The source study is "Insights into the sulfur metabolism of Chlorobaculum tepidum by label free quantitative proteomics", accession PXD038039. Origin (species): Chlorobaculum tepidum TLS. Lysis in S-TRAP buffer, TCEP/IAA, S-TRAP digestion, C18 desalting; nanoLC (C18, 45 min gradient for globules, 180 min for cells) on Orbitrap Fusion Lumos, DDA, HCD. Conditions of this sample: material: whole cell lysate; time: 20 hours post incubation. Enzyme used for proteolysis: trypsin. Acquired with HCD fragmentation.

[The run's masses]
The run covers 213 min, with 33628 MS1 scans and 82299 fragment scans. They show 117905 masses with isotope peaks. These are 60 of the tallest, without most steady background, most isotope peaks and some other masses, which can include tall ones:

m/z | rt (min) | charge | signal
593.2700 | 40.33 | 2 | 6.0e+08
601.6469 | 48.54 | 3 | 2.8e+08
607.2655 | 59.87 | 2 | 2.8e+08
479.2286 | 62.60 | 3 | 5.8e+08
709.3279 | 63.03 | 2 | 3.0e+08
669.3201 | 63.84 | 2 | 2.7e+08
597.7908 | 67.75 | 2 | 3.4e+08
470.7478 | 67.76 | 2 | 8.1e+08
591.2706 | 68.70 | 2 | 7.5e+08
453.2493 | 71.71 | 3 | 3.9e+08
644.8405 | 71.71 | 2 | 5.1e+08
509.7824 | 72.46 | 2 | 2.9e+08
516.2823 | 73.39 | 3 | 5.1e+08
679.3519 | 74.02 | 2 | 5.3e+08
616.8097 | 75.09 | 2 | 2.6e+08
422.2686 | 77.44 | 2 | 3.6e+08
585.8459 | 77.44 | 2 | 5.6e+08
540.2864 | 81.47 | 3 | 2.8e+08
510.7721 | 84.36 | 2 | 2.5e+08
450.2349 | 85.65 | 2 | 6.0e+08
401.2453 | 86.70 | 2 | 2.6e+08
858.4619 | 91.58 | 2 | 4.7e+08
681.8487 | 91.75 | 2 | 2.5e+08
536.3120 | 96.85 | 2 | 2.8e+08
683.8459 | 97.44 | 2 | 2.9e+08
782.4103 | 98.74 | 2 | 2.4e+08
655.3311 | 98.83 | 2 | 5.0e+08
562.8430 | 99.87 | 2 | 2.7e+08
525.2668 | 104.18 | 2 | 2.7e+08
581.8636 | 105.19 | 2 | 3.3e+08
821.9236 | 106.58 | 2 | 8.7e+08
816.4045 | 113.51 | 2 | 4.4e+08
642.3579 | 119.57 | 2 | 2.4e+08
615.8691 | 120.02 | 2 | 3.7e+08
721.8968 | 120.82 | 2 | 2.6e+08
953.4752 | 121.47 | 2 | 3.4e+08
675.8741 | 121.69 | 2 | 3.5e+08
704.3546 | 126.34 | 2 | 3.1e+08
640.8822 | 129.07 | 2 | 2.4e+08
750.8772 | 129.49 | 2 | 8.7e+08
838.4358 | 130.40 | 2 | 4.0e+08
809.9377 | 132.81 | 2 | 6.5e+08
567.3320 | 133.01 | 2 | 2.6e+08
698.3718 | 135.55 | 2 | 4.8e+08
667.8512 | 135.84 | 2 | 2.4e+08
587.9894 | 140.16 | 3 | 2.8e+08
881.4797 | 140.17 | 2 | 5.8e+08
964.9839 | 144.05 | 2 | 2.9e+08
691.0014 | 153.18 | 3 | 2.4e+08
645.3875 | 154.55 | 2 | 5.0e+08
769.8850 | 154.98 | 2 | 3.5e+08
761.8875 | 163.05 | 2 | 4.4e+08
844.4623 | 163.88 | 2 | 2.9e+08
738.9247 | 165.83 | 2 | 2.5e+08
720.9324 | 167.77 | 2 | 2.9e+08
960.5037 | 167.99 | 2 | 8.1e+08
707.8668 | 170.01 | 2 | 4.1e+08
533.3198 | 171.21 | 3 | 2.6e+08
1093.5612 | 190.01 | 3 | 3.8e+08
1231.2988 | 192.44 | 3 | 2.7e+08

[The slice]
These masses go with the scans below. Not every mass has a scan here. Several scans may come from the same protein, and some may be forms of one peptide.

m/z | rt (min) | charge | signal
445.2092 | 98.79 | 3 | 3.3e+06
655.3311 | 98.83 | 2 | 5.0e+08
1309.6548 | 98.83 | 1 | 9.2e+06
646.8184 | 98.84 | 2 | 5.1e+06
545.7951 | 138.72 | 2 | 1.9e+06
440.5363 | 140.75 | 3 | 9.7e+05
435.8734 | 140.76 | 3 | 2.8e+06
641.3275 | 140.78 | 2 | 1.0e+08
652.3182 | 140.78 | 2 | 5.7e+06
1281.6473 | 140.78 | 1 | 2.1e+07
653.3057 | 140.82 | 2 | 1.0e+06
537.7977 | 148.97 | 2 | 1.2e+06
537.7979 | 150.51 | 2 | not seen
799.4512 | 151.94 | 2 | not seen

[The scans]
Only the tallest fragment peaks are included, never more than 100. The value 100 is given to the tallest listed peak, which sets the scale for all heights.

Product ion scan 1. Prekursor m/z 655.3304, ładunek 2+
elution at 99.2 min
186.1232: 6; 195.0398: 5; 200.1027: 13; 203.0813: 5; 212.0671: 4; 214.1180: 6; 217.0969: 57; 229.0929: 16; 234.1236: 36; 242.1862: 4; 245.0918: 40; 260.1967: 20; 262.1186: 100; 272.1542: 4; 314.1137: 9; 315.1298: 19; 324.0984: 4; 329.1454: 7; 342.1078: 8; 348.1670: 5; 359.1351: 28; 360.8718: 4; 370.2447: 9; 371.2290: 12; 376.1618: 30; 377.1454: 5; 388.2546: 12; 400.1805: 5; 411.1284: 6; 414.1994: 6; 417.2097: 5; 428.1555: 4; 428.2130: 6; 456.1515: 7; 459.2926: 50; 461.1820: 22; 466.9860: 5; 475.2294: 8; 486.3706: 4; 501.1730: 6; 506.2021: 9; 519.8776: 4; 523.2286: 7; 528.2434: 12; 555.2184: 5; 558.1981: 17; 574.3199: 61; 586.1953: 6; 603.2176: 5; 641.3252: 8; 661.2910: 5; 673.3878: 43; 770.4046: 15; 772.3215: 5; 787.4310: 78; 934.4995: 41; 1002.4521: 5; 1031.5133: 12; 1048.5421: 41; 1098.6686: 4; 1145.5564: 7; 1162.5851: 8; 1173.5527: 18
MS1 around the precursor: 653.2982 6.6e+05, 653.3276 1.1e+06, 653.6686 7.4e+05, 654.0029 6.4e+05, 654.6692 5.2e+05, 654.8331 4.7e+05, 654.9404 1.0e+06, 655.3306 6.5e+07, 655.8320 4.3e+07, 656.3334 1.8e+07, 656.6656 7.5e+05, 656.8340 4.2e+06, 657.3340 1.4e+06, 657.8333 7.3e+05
Top candidate: FNNFNVDAQLK
Est. probability: 0.99
Fragment annotation: int NV-CO 186.1232 | int AQ 200.1027 | int NV 214.1180 | int NN 229.0929 | a2 234.1236 | y2-H2O 242.1862 | b2-NH3 245.0918 | y2 260.1967 | b2 262.1186 | int DAQ 315.1298 | int NVD 329.1454 | a3 348.1670 | b3-NH3 359.1351 | y3-H2O 370.2447 | y3-NH3 371.2290 | b3 376.1618 | y3 388.2546 | int NVDA 400.1805 | int VDAQ 414.1994 | int DAQL 428.2130 | y4 459.2926 | int NFNV 475.2294 | b4-NH3 506.2021 | b4 523.2286 | y5 574.3199 | y6 673.3878 | y7-NH3 770.4046 | y7 787.4310 | y8 934.4995 | y9-NH3 1031.5133 | y9 1048.5421 | y10 1162.5851

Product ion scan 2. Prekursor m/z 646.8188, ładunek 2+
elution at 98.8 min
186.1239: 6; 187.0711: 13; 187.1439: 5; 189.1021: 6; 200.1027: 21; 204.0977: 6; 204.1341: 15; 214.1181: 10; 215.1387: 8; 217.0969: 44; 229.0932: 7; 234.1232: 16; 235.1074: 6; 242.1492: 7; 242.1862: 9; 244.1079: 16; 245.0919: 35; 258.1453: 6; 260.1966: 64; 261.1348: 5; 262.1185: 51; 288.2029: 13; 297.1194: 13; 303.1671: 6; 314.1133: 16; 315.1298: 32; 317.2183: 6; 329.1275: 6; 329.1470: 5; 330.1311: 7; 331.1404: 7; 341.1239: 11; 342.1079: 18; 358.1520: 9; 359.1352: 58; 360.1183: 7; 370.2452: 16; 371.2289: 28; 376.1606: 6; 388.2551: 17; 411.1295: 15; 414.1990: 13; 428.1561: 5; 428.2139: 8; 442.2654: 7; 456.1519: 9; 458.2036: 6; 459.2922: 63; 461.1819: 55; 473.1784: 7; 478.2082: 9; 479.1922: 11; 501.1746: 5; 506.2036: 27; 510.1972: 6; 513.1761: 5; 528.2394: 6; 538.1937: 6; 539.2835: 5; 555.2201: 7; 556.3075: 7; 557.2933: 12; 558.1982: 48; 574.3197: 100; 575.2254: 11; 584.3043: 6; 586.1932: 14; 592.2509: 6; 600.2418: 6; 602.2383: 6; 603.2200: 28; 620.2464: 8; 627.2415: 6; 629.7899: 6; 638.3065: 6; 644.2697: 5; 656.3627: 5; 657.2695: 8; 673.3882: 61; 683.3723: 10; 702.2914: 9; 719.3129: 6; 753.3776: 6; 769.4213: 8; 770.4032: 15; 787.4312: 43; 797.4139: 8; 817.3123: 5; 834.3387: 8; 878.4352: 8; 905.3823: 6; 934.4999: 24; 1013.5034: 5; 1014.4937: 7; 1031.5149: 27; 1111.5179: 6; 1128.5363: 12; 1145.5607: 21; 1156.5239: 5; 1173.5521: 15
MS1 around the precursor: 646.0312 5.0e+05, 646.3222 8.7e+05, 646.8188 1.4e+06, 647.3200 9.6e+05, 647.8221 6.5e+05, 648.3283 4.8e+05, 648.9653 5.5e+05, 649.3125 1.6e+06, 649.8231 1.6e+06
Relative to scan 1, the neutral mass is about 17.02 Da lighter. The peaks in common include scan 1's b2, y2, y3, y4, y5, y6, y7 and y8. Shifted by that mass: scan 1's b3 to 359.1352, b4 to 506.2036, y9 to 1031.5149, y10 to 1145.5607.
Top candidate: FNN[Ammonia-loss]FNVDAQLK
Est. probability: 0.75
Fragment annotation: int NV-CO 186.1239 | int DA 187.0711 | int AQ 200.1027 | int NV 214.1181 | a2 234.1232 | int QL 242.1492 | y2-H2O 242.1862 | b2-H2O 244.1079 | b2-NH3 245.0919 | y2 260.1966 | b2 262.1185 | int DAQ 315.1298 | int NVD 329.1470 | a3 331.1404 | b3-H2O 341.1239 | b3-NH3 342.1079 | b3 359.1352 | y3-H2O 370.2452 | y3-NH3 371.2289 | y3 388.2551 | int VDAQ 414.1990 | int DAQL 428.2139 | y4-NH3 442.2654 | int N[Ammonia-loss]FNV 458.2036 | y4 459.2922 | int NN[Ammonia-loss]FN 473.1784 | a4 478.2082 | b4 506.2036 | y5-H2O 556.3075 | y5-NH3 557.2933 | y5 574.3197 | a5 592.2509 | b5-H2O 602.2383 | b5-NH3 603.2200 | b5 620.2464 | precursor-NH3²⁺ 638.3065 | y6-NH3 656.3627 | y6 673.3882 | b6-NH3 702.2914 | b6 719.3129 | y7-H2O 769.4213 | y7-NH3 770.4032 | y7 787.4312 | b7-NH3 817.3123 | b7 834.3387 | b8 905.3823 | y8 934.4999 | y9-H2O 1013.5034 | y9-NH3 1014.4937 | y9 1031.5149 | y10-NH3 1128.5363 | y10 1145.5607

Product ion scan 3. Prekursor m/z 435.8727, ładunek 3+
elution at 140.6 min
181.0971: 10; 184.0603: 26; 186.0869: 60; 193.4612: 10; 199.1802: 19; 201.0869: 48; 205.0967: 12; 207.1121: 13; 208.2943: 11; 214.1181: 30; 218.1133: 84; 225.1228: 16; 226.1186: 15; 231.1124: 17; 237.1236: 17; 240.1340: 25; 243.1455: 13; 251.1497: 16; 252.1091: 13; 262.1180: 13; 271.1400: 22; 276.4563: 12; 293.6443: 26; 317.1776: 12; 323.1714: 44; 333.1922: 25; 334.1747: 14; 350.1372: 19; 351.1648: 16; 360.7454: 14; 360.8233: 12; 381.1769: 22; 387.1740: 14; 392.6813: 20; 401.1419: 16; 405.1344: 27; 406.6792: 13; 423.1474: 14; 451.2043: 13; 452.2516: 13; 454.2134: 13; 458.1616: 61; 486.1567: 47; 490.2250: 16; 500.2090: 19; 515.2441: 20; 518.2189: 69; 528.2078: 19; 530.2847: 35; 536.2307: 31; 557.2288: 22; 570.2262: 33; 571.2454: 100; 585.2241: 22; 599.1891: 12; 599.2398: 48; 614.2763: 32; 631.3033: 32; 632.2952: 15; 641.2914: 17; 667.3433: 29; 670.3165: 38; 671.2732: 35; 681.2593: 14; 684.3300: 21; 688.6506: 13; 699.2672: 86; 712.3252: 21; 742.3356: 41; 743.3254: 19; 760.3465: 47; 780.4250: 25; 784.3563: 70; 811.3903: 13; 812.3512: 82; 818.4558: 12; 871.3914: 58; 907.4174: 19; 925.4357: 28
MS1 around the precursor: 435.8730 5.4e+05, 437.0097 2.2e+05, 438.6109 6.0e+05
Top candidate: GGVGQFEILYAQ + an aluminium ion in place of three protons (+23.958 Da) (site open)
Est. probability: 0.90
Fragment annotation: y2-NH3 201.0869 | b3 214.1181 | y2 218.1133 | a4 243.1455 | b4 271.1400 | y3 381.1769 | int GQFE[Cation:Al] 486.1567 | a7 671.2732 | b7-H2O 681.2593 | b7 699.2672 | y6-H2O 742.3356 | y6-NH3 743.3254 | y6 760.3465 | a8 784.3563 | b8 812.3512 | y7 907.4174 | b9 925.4357

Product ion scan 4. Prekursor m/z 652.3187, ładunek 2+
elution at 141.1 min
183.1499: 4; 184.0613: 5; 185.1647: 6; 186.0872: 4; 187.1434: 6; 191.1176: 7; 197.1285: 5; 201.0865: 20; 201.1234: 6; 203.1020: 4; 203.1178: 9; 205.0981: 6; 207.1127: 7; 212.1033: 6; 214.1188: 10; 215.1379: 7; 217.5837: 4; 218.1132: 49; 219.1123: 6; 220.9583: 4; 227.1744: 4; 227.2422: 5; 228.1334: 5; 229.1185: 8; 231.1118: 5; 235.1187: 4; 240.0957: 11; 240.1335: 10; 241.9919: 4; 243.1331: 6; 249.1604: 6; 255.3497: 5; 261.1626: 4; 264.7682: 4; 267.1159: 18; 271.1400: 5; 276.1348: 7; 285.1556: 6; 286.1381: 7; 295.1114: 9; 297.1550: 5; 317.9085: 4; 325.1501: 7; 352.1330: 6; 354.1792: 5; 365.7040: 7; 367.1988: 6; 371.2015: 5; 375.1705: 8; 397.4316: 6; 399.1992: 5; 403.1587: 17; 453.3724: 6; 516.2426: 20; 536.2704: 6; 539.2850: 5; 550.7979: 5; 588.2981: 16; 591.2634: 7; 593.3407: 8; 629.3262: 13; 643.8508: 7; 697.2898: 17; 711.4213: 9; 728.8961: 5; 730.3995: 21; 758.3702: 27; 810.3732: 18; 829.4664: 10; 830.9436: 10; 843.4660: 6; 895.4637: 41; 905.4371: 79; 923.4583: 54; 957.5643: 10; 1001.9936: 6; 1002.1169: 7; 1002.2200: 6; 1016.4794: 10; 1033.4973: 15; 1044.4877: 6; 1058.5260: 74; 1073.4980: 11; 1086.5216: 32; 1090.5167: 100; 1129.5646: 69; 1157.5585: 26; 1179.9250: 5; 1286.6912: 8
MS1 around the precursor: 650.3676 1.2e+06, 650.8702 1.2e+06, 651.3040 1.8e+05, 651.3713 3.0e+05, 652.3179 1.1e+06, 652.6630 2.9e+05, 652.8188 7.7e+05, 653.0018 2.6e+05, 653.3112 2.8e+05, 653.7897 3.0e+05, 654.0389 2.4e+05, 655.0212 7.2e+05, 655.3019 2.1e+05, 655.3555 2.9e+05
Compared with scan 3, this peptide measures about 1.97 Da lighter. The peaks in common include scan 3's b3, b4 and y2. Moved by the same mass: scan 3's b7 to 697.2898, b8 to 810.3732, b9 to 923.4583, y6 to 758.3702, y7 to 905.4371.
Top candidate: GGVGQFEILYAQ, carrying a sodium ion in place of a proton (+21.982 Da) at an undetermined site
Est. probability: 0.90
Fragment annotation: int GQ 186.0872 | y2-NH3 201.0865 | b3 214.1188 | y2 218.1132 | int IL 227.1744 | b4 271.1400 | int QF 276.1348 | int VGQ 285.1556 | a5 371.2015 | b5 399.1992 | b7 697.2898 | y6 758.3702 | b8 810.3732 | a9 895.4637 | y7 905.4371 | b9 923.4583 | y8 1033.4973 | a10 1058.5260 | y9-NH3 1073.4980 | b10 1086.5216 | y9 1090.5167 | a11 1129.5646 | b11 1157.5585

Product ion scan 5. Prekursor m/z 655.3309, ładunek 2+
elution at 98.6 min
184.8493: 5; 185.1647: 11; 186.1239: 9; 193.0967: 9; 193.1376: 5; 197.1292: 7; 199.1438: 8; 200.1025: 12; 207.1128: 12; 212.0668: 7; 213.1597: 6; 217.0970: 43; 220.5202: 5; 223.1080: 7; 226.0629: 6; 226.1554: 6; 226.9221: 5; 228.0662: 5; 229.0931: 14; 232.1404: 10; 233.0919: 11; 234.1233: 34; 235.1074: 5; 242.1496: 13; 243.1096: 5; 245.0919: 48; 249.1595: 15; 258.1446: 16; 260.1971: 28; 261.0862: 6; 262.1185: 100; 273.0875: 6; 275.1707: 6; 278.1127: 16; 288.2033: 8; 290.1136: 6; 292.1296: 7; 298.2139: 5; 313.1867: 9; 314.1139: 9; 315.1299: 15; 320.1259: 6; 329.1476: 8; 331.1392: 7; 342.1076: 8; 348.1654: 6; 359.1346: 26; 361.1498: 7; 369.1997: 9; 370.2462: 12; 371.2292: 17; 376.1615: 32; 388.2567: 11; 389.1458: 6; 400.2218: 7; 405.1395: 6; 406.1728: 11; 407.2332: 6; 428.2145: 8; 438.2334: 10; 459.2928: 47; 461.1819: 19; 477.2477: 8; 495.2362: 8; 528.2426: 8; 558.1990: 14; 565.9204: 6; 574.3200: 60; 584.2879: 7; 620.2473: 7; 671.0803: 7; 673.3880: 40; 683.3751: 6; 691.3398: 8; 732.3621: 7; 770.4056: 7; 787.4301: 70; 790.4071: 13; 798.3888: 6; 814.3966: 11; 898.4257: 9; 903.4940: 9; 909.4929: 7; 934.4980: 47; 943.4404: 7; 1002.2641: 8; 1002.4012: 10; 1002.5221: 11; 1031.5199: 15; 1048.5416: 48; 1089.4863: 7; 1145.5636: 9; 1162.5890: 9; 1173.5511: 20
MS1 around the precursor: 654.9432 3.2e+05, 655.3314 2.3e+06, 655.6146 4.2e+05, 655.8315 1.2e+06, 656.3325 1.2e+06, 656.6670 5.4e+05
Same precursor as scan 1. Shared peaks include that scan's y3, y4, y5, y6, y7, y8, y9 and y10.
Top candidate: FNNFNVDAQLK
Est. probability: 0.99
Fragment annotation: int AQ 200.1025 | int NN 229.0931 | a2 234.1233 | int QL 242.1496 | b2-NH3 245.0919 | y2 260.1971 | b2 262.1185 | int AQL 313.1867 | int DAQ 315.1299 | int NVD 329.1476 | a3 348.1654 | b3-NH3 359.1346 | y3-H2O 370.2462 | y3-NH3 371.2292 | b3 376.1615 | y3 388.2567 | int DAQL 428.2145 | y4 459.2928 | y5 574.3200 | b5-NH3 620.2473 | y6 673.3880 | y7-NH3 770.4056 | y7 787.4301 | y8 934.4980 | y9-NH3 1031.5199 | y9 1048.5416 | y10-NH3 1145.5636 | y10 1162.5890
Apparently also in the isolation window: AGYNFGDETEM[Oxidation]FSQHGR (3+, m/z 654.61): y2 232.1404 | b3 292.1296 | y3 369.1997 | b4 406.1728 | y5 584.2879

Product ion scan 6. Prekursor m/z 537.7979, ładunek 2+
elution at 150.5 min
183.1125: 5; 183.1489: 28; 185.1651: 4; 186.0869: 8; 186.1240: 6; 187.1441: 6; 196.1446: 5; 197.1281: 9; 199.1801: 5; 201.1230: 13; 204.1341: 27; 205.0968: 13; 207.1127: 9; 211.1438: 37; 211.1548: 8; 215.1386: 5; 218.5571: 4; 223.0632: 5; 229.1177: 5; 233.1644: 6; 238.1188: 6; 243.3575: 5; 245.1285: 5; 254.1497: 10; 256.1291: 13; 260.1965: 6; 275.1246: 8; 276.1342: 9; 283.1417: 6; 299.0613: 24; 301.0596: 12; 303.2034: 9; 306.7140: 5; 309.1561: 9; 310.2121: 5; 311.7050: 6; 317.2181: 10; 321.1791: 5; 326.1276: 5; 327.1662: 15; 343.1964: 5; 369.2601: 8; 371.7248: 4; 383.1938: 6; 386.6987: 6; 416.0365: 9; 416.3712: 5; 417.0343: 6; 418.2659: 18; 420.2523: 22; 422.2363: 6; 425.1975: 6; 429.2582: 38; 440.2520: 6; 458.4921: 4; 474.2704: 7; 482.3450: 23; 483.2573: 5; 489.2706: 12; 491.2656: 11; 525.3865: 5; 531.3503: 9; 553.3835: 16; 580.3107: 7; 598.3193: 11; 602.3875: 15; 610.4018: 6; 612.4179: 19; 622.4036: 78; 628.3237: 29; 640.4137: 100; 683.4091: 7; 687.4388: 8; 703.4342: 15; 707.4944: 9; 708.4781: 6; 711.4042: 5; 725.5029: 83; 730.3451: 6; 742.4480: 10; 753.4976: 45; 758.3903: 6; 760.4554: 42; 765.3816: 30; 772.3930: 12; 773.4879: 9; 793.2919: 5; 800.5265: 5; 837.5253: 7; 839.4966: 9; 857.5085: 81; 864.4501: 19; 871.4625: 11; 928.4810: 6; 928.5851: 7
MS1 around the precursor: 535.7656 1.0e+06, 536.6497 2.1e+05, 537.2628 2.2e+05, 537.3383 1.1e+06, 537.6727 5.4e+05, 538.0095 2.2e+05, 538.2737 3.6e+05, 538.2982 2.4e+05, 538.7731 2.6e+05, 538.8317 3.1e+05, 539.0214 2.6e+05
Top candidate: PLVHHGMVGK
Est. probability: 0.99
Fragment annotation: a2 183.1489 | y2-H2O 186.1240 | y2 204.1341 | b2 211.1438 | y3 303.2034 | b3 310.2121 | b6²⁺ 321.1791 | int HGM 326.1276 | y7²⁺ 383.1938 | b7²⁺ 386.6987 | int HGMV 425.1975 | b4-H2O 429.2582 | y9²⁺ 489.2706 | y5 491.2656 | y6 628.3237 | y7 765.3816 | b7 772.3930 | y8 864.4501 | b8 871.4625 | b9 928.4810

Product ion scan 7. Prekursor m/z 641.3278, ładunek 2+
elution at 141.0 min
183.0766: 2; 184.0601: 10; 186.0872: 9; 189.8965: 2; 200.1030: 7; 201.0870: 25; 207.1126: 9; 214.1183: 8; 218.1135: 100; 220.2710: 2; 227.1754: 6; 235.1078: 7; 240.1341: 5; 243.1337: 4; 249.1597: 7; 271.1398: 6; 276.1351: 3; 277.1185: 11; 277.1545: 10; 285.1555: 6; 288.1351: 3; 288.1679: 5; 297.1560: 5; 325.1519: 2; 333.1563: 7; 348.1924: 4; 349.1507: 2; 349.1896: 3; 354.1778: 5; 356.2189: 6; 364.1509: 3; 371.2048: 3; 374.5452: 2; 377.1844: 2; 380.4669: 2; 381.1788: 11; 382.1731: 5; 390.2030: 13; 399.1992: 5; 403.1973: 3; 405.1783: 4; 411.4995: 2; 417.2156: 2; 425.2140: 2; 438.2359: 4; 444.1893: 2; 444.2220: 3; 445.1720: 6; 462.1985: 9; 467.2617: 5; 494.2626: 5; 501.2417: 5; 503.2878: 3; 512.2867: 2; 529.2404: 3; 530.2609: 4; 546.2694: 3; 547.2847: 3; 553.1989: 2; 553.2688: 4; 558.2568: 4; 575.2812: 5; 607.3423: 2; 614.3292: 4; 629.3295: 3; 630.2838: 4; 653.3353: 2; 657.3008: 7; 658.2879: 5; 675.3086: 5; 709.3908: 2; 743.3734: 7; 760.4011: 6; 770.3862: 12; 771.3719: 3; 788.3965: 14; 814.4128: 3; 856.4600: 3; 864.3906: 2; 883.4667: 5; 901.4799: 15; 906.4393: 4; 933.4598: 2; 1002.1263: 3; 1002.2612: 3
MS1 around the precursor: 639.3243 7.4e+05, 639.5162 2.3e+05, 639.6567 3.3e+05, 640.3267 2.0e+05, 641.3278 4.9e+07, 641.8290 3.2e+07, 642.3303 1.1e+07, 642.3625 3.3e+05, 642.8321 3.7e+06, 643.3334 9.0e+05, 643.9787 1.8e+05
Relative to scan 4, the neutral mass is about 21.98 Da lighter. Recurring here: that scan's b3, b4, b5 and y2. Moved by the same mass: scan 4's b7 to 675.3086, b8 to 788.3965, b9 to 901.4799, y7 to 883.4667.
Top candidate: GGVGQFEILYAQ
Est. probability: 0.99
Fragment annotation: int GQ 186.0872 | y2-H2O 200.1030 | y2-NH3 201.0870 | int YA-CO 207.1126 | b3 214.1183 | y2 218.1135 | int IL 227.1754 | int YA 235.1078 | int EI 243.1337 | int LY-CO 249.1597 | b4 271.1398 | int QF 276.1351 | int FE 277.1185 | int LY 277.1545 | int VGQ 285.1555 | int GQF 333.1563 | int LYA 348.1924 | int EIL 356.2189 | y3-NH3 364.1509 | a5 371.2048 | y3 381.1788 | b5-NH3 382.1731 | int FEI 390.2030 | b5 399.1992 | int QFE 405.1783 | int GQFE 462.1985 | y4 494.2626 | int FEIL 503.2878 | b6-NH3 529.2404 | b6 546.2694 | y5 607.3423 | b7-H2O 657.3008 | b7-NH3 658.2879 | b7 675.3086 | a8 760.4011 | b8-H2O 770.3862 | b8-NH3 771.3719 | b8 788.3965 | y7 883.4667 | b9 901.4799

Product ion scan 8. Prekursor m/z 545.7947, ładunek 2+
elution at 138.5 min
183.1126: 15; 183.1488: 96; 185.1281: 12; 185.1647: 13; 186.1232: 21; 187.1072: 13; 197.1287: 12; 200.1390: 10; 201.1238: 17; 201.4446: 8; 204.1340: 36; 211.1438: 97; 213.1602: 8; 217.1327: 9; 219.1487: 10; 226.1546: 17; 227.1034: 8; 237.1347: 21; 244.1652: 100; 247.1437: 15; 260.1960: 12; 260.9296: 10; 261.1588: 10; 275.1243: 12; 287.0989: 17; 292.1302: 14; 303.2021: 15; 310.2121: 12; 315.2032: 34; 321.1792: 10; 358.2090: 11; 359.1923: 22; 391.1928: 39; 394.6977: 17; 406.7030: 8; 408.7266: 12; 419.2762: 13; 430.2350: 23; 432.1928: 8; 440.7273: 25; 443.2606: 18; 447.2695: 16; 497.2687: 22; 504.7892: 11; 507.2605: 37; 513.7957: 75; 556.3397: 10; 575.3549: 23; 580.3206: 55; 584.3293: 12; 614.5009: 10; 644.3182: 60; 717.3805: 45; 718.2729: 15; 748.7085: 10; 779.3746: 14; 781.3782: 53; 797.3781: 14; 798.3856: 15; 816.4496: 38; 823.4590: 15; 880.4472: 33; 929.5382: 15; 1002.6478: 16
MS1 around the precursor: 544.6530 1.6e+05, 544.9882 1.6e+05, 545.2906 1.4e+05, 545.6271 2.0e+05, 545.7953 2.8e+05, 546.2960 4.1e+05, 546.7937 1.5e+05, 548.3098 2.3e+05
Relative to scan 6, the neutral mass is about 15.99 Da heavier. Shared peaks include scan 6's b2, b3, b6²⁺, y2 and y3. Shifted by that mass, divided by the ion's charge: scan 6's b7²⁺ to 394.6977, y5 to 507.2605, y6 to 644.3182, y7 to 781.3782, y7²⁺ to 391.1928.
Top candidate: PLVHHGM[Oxidation]VGK
Est. probability: 0.99
Fragment annotation: a2 183.1488 | y2-H2O 186.1232 | y2-NH3 187.1072 | y2 204.1340 | b2 211.1438 | y3 303.2021 | b3 310.2121 | b6²⁺ 321.1792 | y7-CH4SO²⁺ 359.1923 | y7²⁺ 391.1928 | b7²⁺ 394.6977 | y8-CH4SO²⁺ 408.7266 | a4 419.2762 | y8²⁺ 440.7273 | y5-CH4SO 443.2606 | b4 447.2695 | y9²⁺ 497.2687 | y5 507.2605 | precursor-CH4SO²⁺ 513.7957 | y6-CH4SO 580.3206 | b5 584.3293 | y6 644.3182 | y7-CH4SO 717.3805 | y7 781.3782 | y8-CH4SO 816.4496 | b8-CH4SO 823.4590 | y8 880.4472

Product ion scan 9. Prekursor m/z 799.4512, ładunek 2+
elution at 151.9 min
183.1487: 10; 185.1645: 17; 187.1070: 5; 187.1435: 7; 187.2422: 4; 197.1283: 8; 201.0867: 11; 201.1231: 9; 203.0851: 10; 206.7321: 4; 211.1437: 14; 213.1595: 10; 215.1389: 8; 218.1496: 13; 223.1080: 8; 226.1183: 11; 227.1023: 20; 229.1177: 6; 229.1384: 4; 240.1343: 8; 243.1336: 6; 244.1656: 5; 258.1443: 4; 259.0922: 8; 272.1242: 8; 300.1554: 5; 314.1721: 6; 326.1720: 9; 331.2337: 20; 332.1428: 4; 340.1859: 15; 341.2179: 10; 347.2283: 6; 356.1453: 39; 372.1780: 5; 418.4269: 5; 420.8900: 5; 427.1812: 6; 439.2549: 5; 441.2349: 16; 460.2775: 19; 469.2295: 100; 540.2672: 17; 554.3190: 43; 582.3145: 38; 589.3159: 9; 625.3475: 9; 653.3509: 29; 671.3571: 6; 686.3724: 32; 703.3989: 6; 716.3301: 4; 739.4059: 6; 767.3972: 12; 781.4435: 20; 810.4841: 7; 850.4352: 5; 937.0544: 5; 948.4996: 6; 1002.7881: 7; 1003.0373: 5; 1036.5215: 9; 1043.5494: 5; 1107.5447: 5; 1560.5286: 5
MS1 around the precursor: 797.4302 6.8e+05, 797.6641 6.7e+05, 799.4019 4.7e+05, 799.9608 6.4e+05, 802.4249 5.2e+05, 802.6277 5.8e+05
Top candidate: unidentified

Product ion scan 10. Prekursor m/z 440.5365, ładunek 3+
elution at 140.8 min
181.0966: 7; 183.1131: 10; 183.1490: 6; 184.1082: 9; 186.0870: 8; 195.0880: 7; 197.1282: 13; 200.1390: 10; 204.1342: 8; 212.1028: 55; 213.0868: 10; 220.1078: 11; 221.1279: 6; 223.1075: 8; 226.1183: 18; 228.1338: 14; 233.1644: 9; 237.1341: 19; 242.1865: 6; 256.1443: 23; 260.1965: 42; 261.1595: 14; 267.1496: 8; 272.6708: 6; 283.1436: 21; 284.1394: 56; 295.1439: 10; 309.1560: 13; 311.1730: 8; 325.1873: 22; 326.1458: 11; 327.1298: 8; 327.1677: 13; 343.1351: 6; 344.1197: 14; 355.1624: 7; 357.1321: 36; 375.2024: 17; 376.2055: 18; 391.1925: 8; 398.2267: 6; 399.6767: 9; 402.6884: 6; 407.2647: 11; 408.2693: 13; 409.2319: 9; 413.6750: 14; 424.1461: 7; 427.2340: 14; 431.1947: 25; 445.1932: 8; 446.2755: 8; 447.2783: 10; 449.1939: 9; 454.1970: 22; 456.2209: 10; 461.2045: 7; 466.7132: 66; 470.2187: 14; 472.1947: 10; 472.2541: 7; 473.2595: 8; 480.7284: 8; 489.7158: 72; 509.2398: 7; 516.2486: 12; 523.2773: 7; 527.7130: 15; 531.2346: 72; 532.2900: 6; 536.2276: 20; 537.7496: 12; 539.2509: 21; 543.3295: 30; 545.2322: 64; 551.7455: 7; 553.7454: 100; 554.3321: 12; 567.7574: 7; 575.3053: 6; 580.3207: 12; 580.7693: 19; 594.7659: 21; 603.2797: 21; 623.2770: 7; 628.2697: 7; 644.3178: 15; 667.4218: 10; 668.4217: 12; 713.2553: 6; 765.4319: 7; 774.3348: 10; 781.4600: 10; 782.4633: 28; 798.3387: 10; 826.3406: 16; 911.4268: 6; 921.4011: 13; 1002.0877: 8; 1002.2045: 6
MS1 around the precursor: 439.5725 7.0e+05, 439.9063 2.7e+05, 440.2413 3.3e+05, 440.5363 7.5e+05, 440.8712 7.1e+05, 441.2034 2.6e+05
Top candidate: GGVGQFEILYAQ and a calcium ion in place of two protons (+37.947 Da), position not fixed by the fragments
Est. probability: 0.40
Fragment annotation: b7 713.2553 | y6 774.3348 | b8 826.3406 | y7 921.4011

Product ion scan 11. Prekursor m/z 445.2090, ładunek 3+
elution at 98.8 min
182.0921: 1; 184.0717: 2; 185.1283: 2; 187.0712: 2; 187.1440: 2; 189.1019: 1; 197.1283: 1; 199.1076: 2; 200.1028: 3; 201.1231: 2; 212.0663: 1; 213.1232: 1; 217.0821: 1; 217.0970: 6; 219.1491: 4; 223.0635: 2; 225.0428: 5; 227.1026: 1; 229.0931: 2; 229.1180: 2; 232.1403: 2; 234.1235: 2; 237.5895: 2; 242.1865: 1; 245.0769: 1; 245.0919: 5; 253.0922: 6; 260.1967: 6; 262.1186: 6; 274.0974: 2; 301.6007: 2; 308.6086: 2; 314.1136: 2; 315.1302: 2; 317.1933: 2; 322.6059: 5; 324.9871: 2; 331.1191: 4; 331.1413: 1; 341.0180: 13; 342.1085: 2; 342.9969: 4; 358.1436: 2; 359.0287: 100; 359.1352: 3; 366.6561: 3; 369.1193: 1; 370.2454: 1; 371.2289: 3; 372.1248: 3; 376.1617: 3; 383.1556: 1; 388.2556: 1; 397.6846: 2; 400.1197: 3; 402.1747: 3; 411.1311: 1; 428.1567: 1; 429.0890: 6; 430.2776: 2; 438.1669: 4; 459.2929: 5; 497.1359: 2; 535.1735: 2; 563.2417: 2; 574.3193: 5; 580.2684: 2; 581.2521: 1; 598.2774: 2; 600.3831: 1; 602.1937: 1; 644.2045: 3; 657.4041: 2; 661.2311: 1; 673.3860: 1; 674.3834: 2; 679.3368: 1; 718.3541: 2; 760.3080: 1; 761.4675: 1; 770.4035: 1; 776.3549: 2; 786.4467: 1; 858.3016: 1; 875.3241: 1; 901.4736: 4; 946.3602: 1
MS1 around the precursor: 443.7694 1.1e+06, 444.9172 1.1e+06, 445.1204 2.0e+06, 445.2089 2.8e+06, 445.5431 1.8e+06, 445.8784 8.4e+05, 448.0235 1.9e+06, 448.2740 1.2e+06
Top candidate: no confident match

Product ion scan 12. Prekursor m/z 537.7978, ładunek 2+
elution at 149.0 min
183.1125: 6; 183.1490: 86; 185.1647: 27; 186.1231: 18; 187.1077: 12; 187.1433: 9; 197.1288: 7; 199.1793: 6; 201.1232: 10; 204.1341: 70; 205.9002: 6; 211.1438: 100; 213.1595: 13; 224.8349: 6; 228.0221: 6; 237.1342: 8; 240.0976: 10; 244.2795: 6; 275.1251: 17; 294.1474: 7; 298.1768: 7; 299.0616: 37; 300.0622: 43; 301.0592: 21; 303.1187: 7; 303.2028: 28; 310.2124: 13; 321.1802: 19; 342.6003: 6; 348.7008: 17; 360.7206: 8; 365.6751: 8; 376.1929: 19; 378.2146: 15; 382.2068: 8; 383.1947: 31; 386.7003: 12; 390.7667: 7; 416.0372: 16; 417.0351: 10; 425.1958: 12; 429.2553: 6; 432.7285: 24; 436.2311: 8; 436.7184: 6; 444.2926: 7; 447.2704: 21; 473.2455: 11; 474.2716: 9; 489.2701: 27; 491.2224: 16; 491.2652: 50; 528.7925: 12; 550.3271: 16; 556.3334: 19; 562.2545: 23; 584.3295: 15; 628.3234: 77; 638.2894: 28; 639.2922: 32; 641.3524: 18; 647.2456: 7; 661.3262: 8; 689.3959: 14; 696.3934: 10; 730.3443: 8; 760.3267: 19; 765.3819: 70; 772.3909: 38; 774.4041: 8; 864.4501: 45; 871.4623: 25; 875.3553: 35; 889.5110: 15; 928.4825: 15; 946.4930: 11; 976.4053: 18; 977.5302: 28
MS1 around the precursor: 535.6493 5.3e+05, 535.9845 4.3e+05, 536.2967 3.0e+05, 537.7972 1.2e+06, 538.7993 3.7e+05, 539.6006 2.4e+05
Same precursor as scan 6, but 2 min earlier. Recurring here: scan 6's y2, y3, y5, y6, y7, y7²⁺, y8 and y9²⁺.
Top candidate: PLVHHGMVGK
Est. probability: 0.99
Fragment annotation: a2 183.1490 | int LV-CO 185.1647 | y2-H2O 186.1231 | y2-NH3 187.1077 | y2 204.1341 | b2 211.1438 | int LV 213.1595 | int VH 237.1342 | int HH 275.1251 | y3 303.2028 | b3 310.2124 | b6²⁺ 321.1802 | y7²⁺ 383.1947 | b7²⁺ 386.7003 | int HGMV 425.1958 | y8²⁺ 432.7285 | b8²⁺ 436.2311 | b4 447.2704 | y9²⁺ 489.2701 | y5 491.2652 | precursor-H2O²⁺ 528.7925 | a5 556.3334 | b5 584.3295 | y6 628.3234 | b6 641.3524 | y7 765.3819 | b7 772.3909 | y8 864.4501 | b8 871.4623 | b9 928.4825 | y9 977.5302

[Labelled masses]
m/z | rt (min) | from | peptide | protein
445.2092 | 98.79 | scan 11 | unknown | -
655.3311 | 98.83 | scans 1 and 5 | FNNFNVDAQLK | fmoA
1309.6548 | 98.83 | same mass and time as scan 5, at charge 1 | FNNFNVDAQLK | fmoA
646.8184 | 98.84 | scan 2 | FNN[Ammonia-loss]FNVDAQLK (uncertain) | fmoA, if the peptide is right
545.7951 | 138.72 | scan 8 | PLVHHGM[Oxidation]VGK | fmoA
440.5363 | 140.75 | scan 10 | GGVGQFEILYAQ + a calcium ion in place of two protons (+37.947 Da) (site open) (only a guess) | fmoA, if the peptide is right
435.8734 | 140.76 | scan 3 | GGVGQFEILYAQ with an aluminium ion in place of three protons (+23.958 Da); the site is not settled | fmoA
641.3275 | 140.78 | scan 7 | GGVGQFEILYAQ | fmoA
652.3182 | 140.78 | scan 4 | GGVGQFEILYAQ with a sodium ion in place of a proton (+21.982 Da) (unlocalised) | fmoA
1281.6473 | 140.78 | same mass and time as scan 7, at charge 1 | GGVGQFEILYAQ | fmoA
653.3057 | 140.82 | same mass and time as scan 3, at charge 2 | GGVGQFEILYAQ with an aluminium ion in place of three protons (+23.958 Da) (unlocalised) | fmoA
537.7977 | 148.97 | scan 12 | PLVHHGMVGK | fmoA
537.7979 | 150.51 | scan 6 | PLVHHGMVGK | fmoA
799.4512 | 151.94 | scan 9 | unknown | -

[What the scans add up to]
- Scans 1, 3, 4, 5, 6, 7, 8 and 12: 3 peptides of Bacteriochlorophyll a protein (fmoA, Q46393). These scans cover residues 294-314 and 355-366 of its 366 residues. Scans 2 and 10 may belong here too.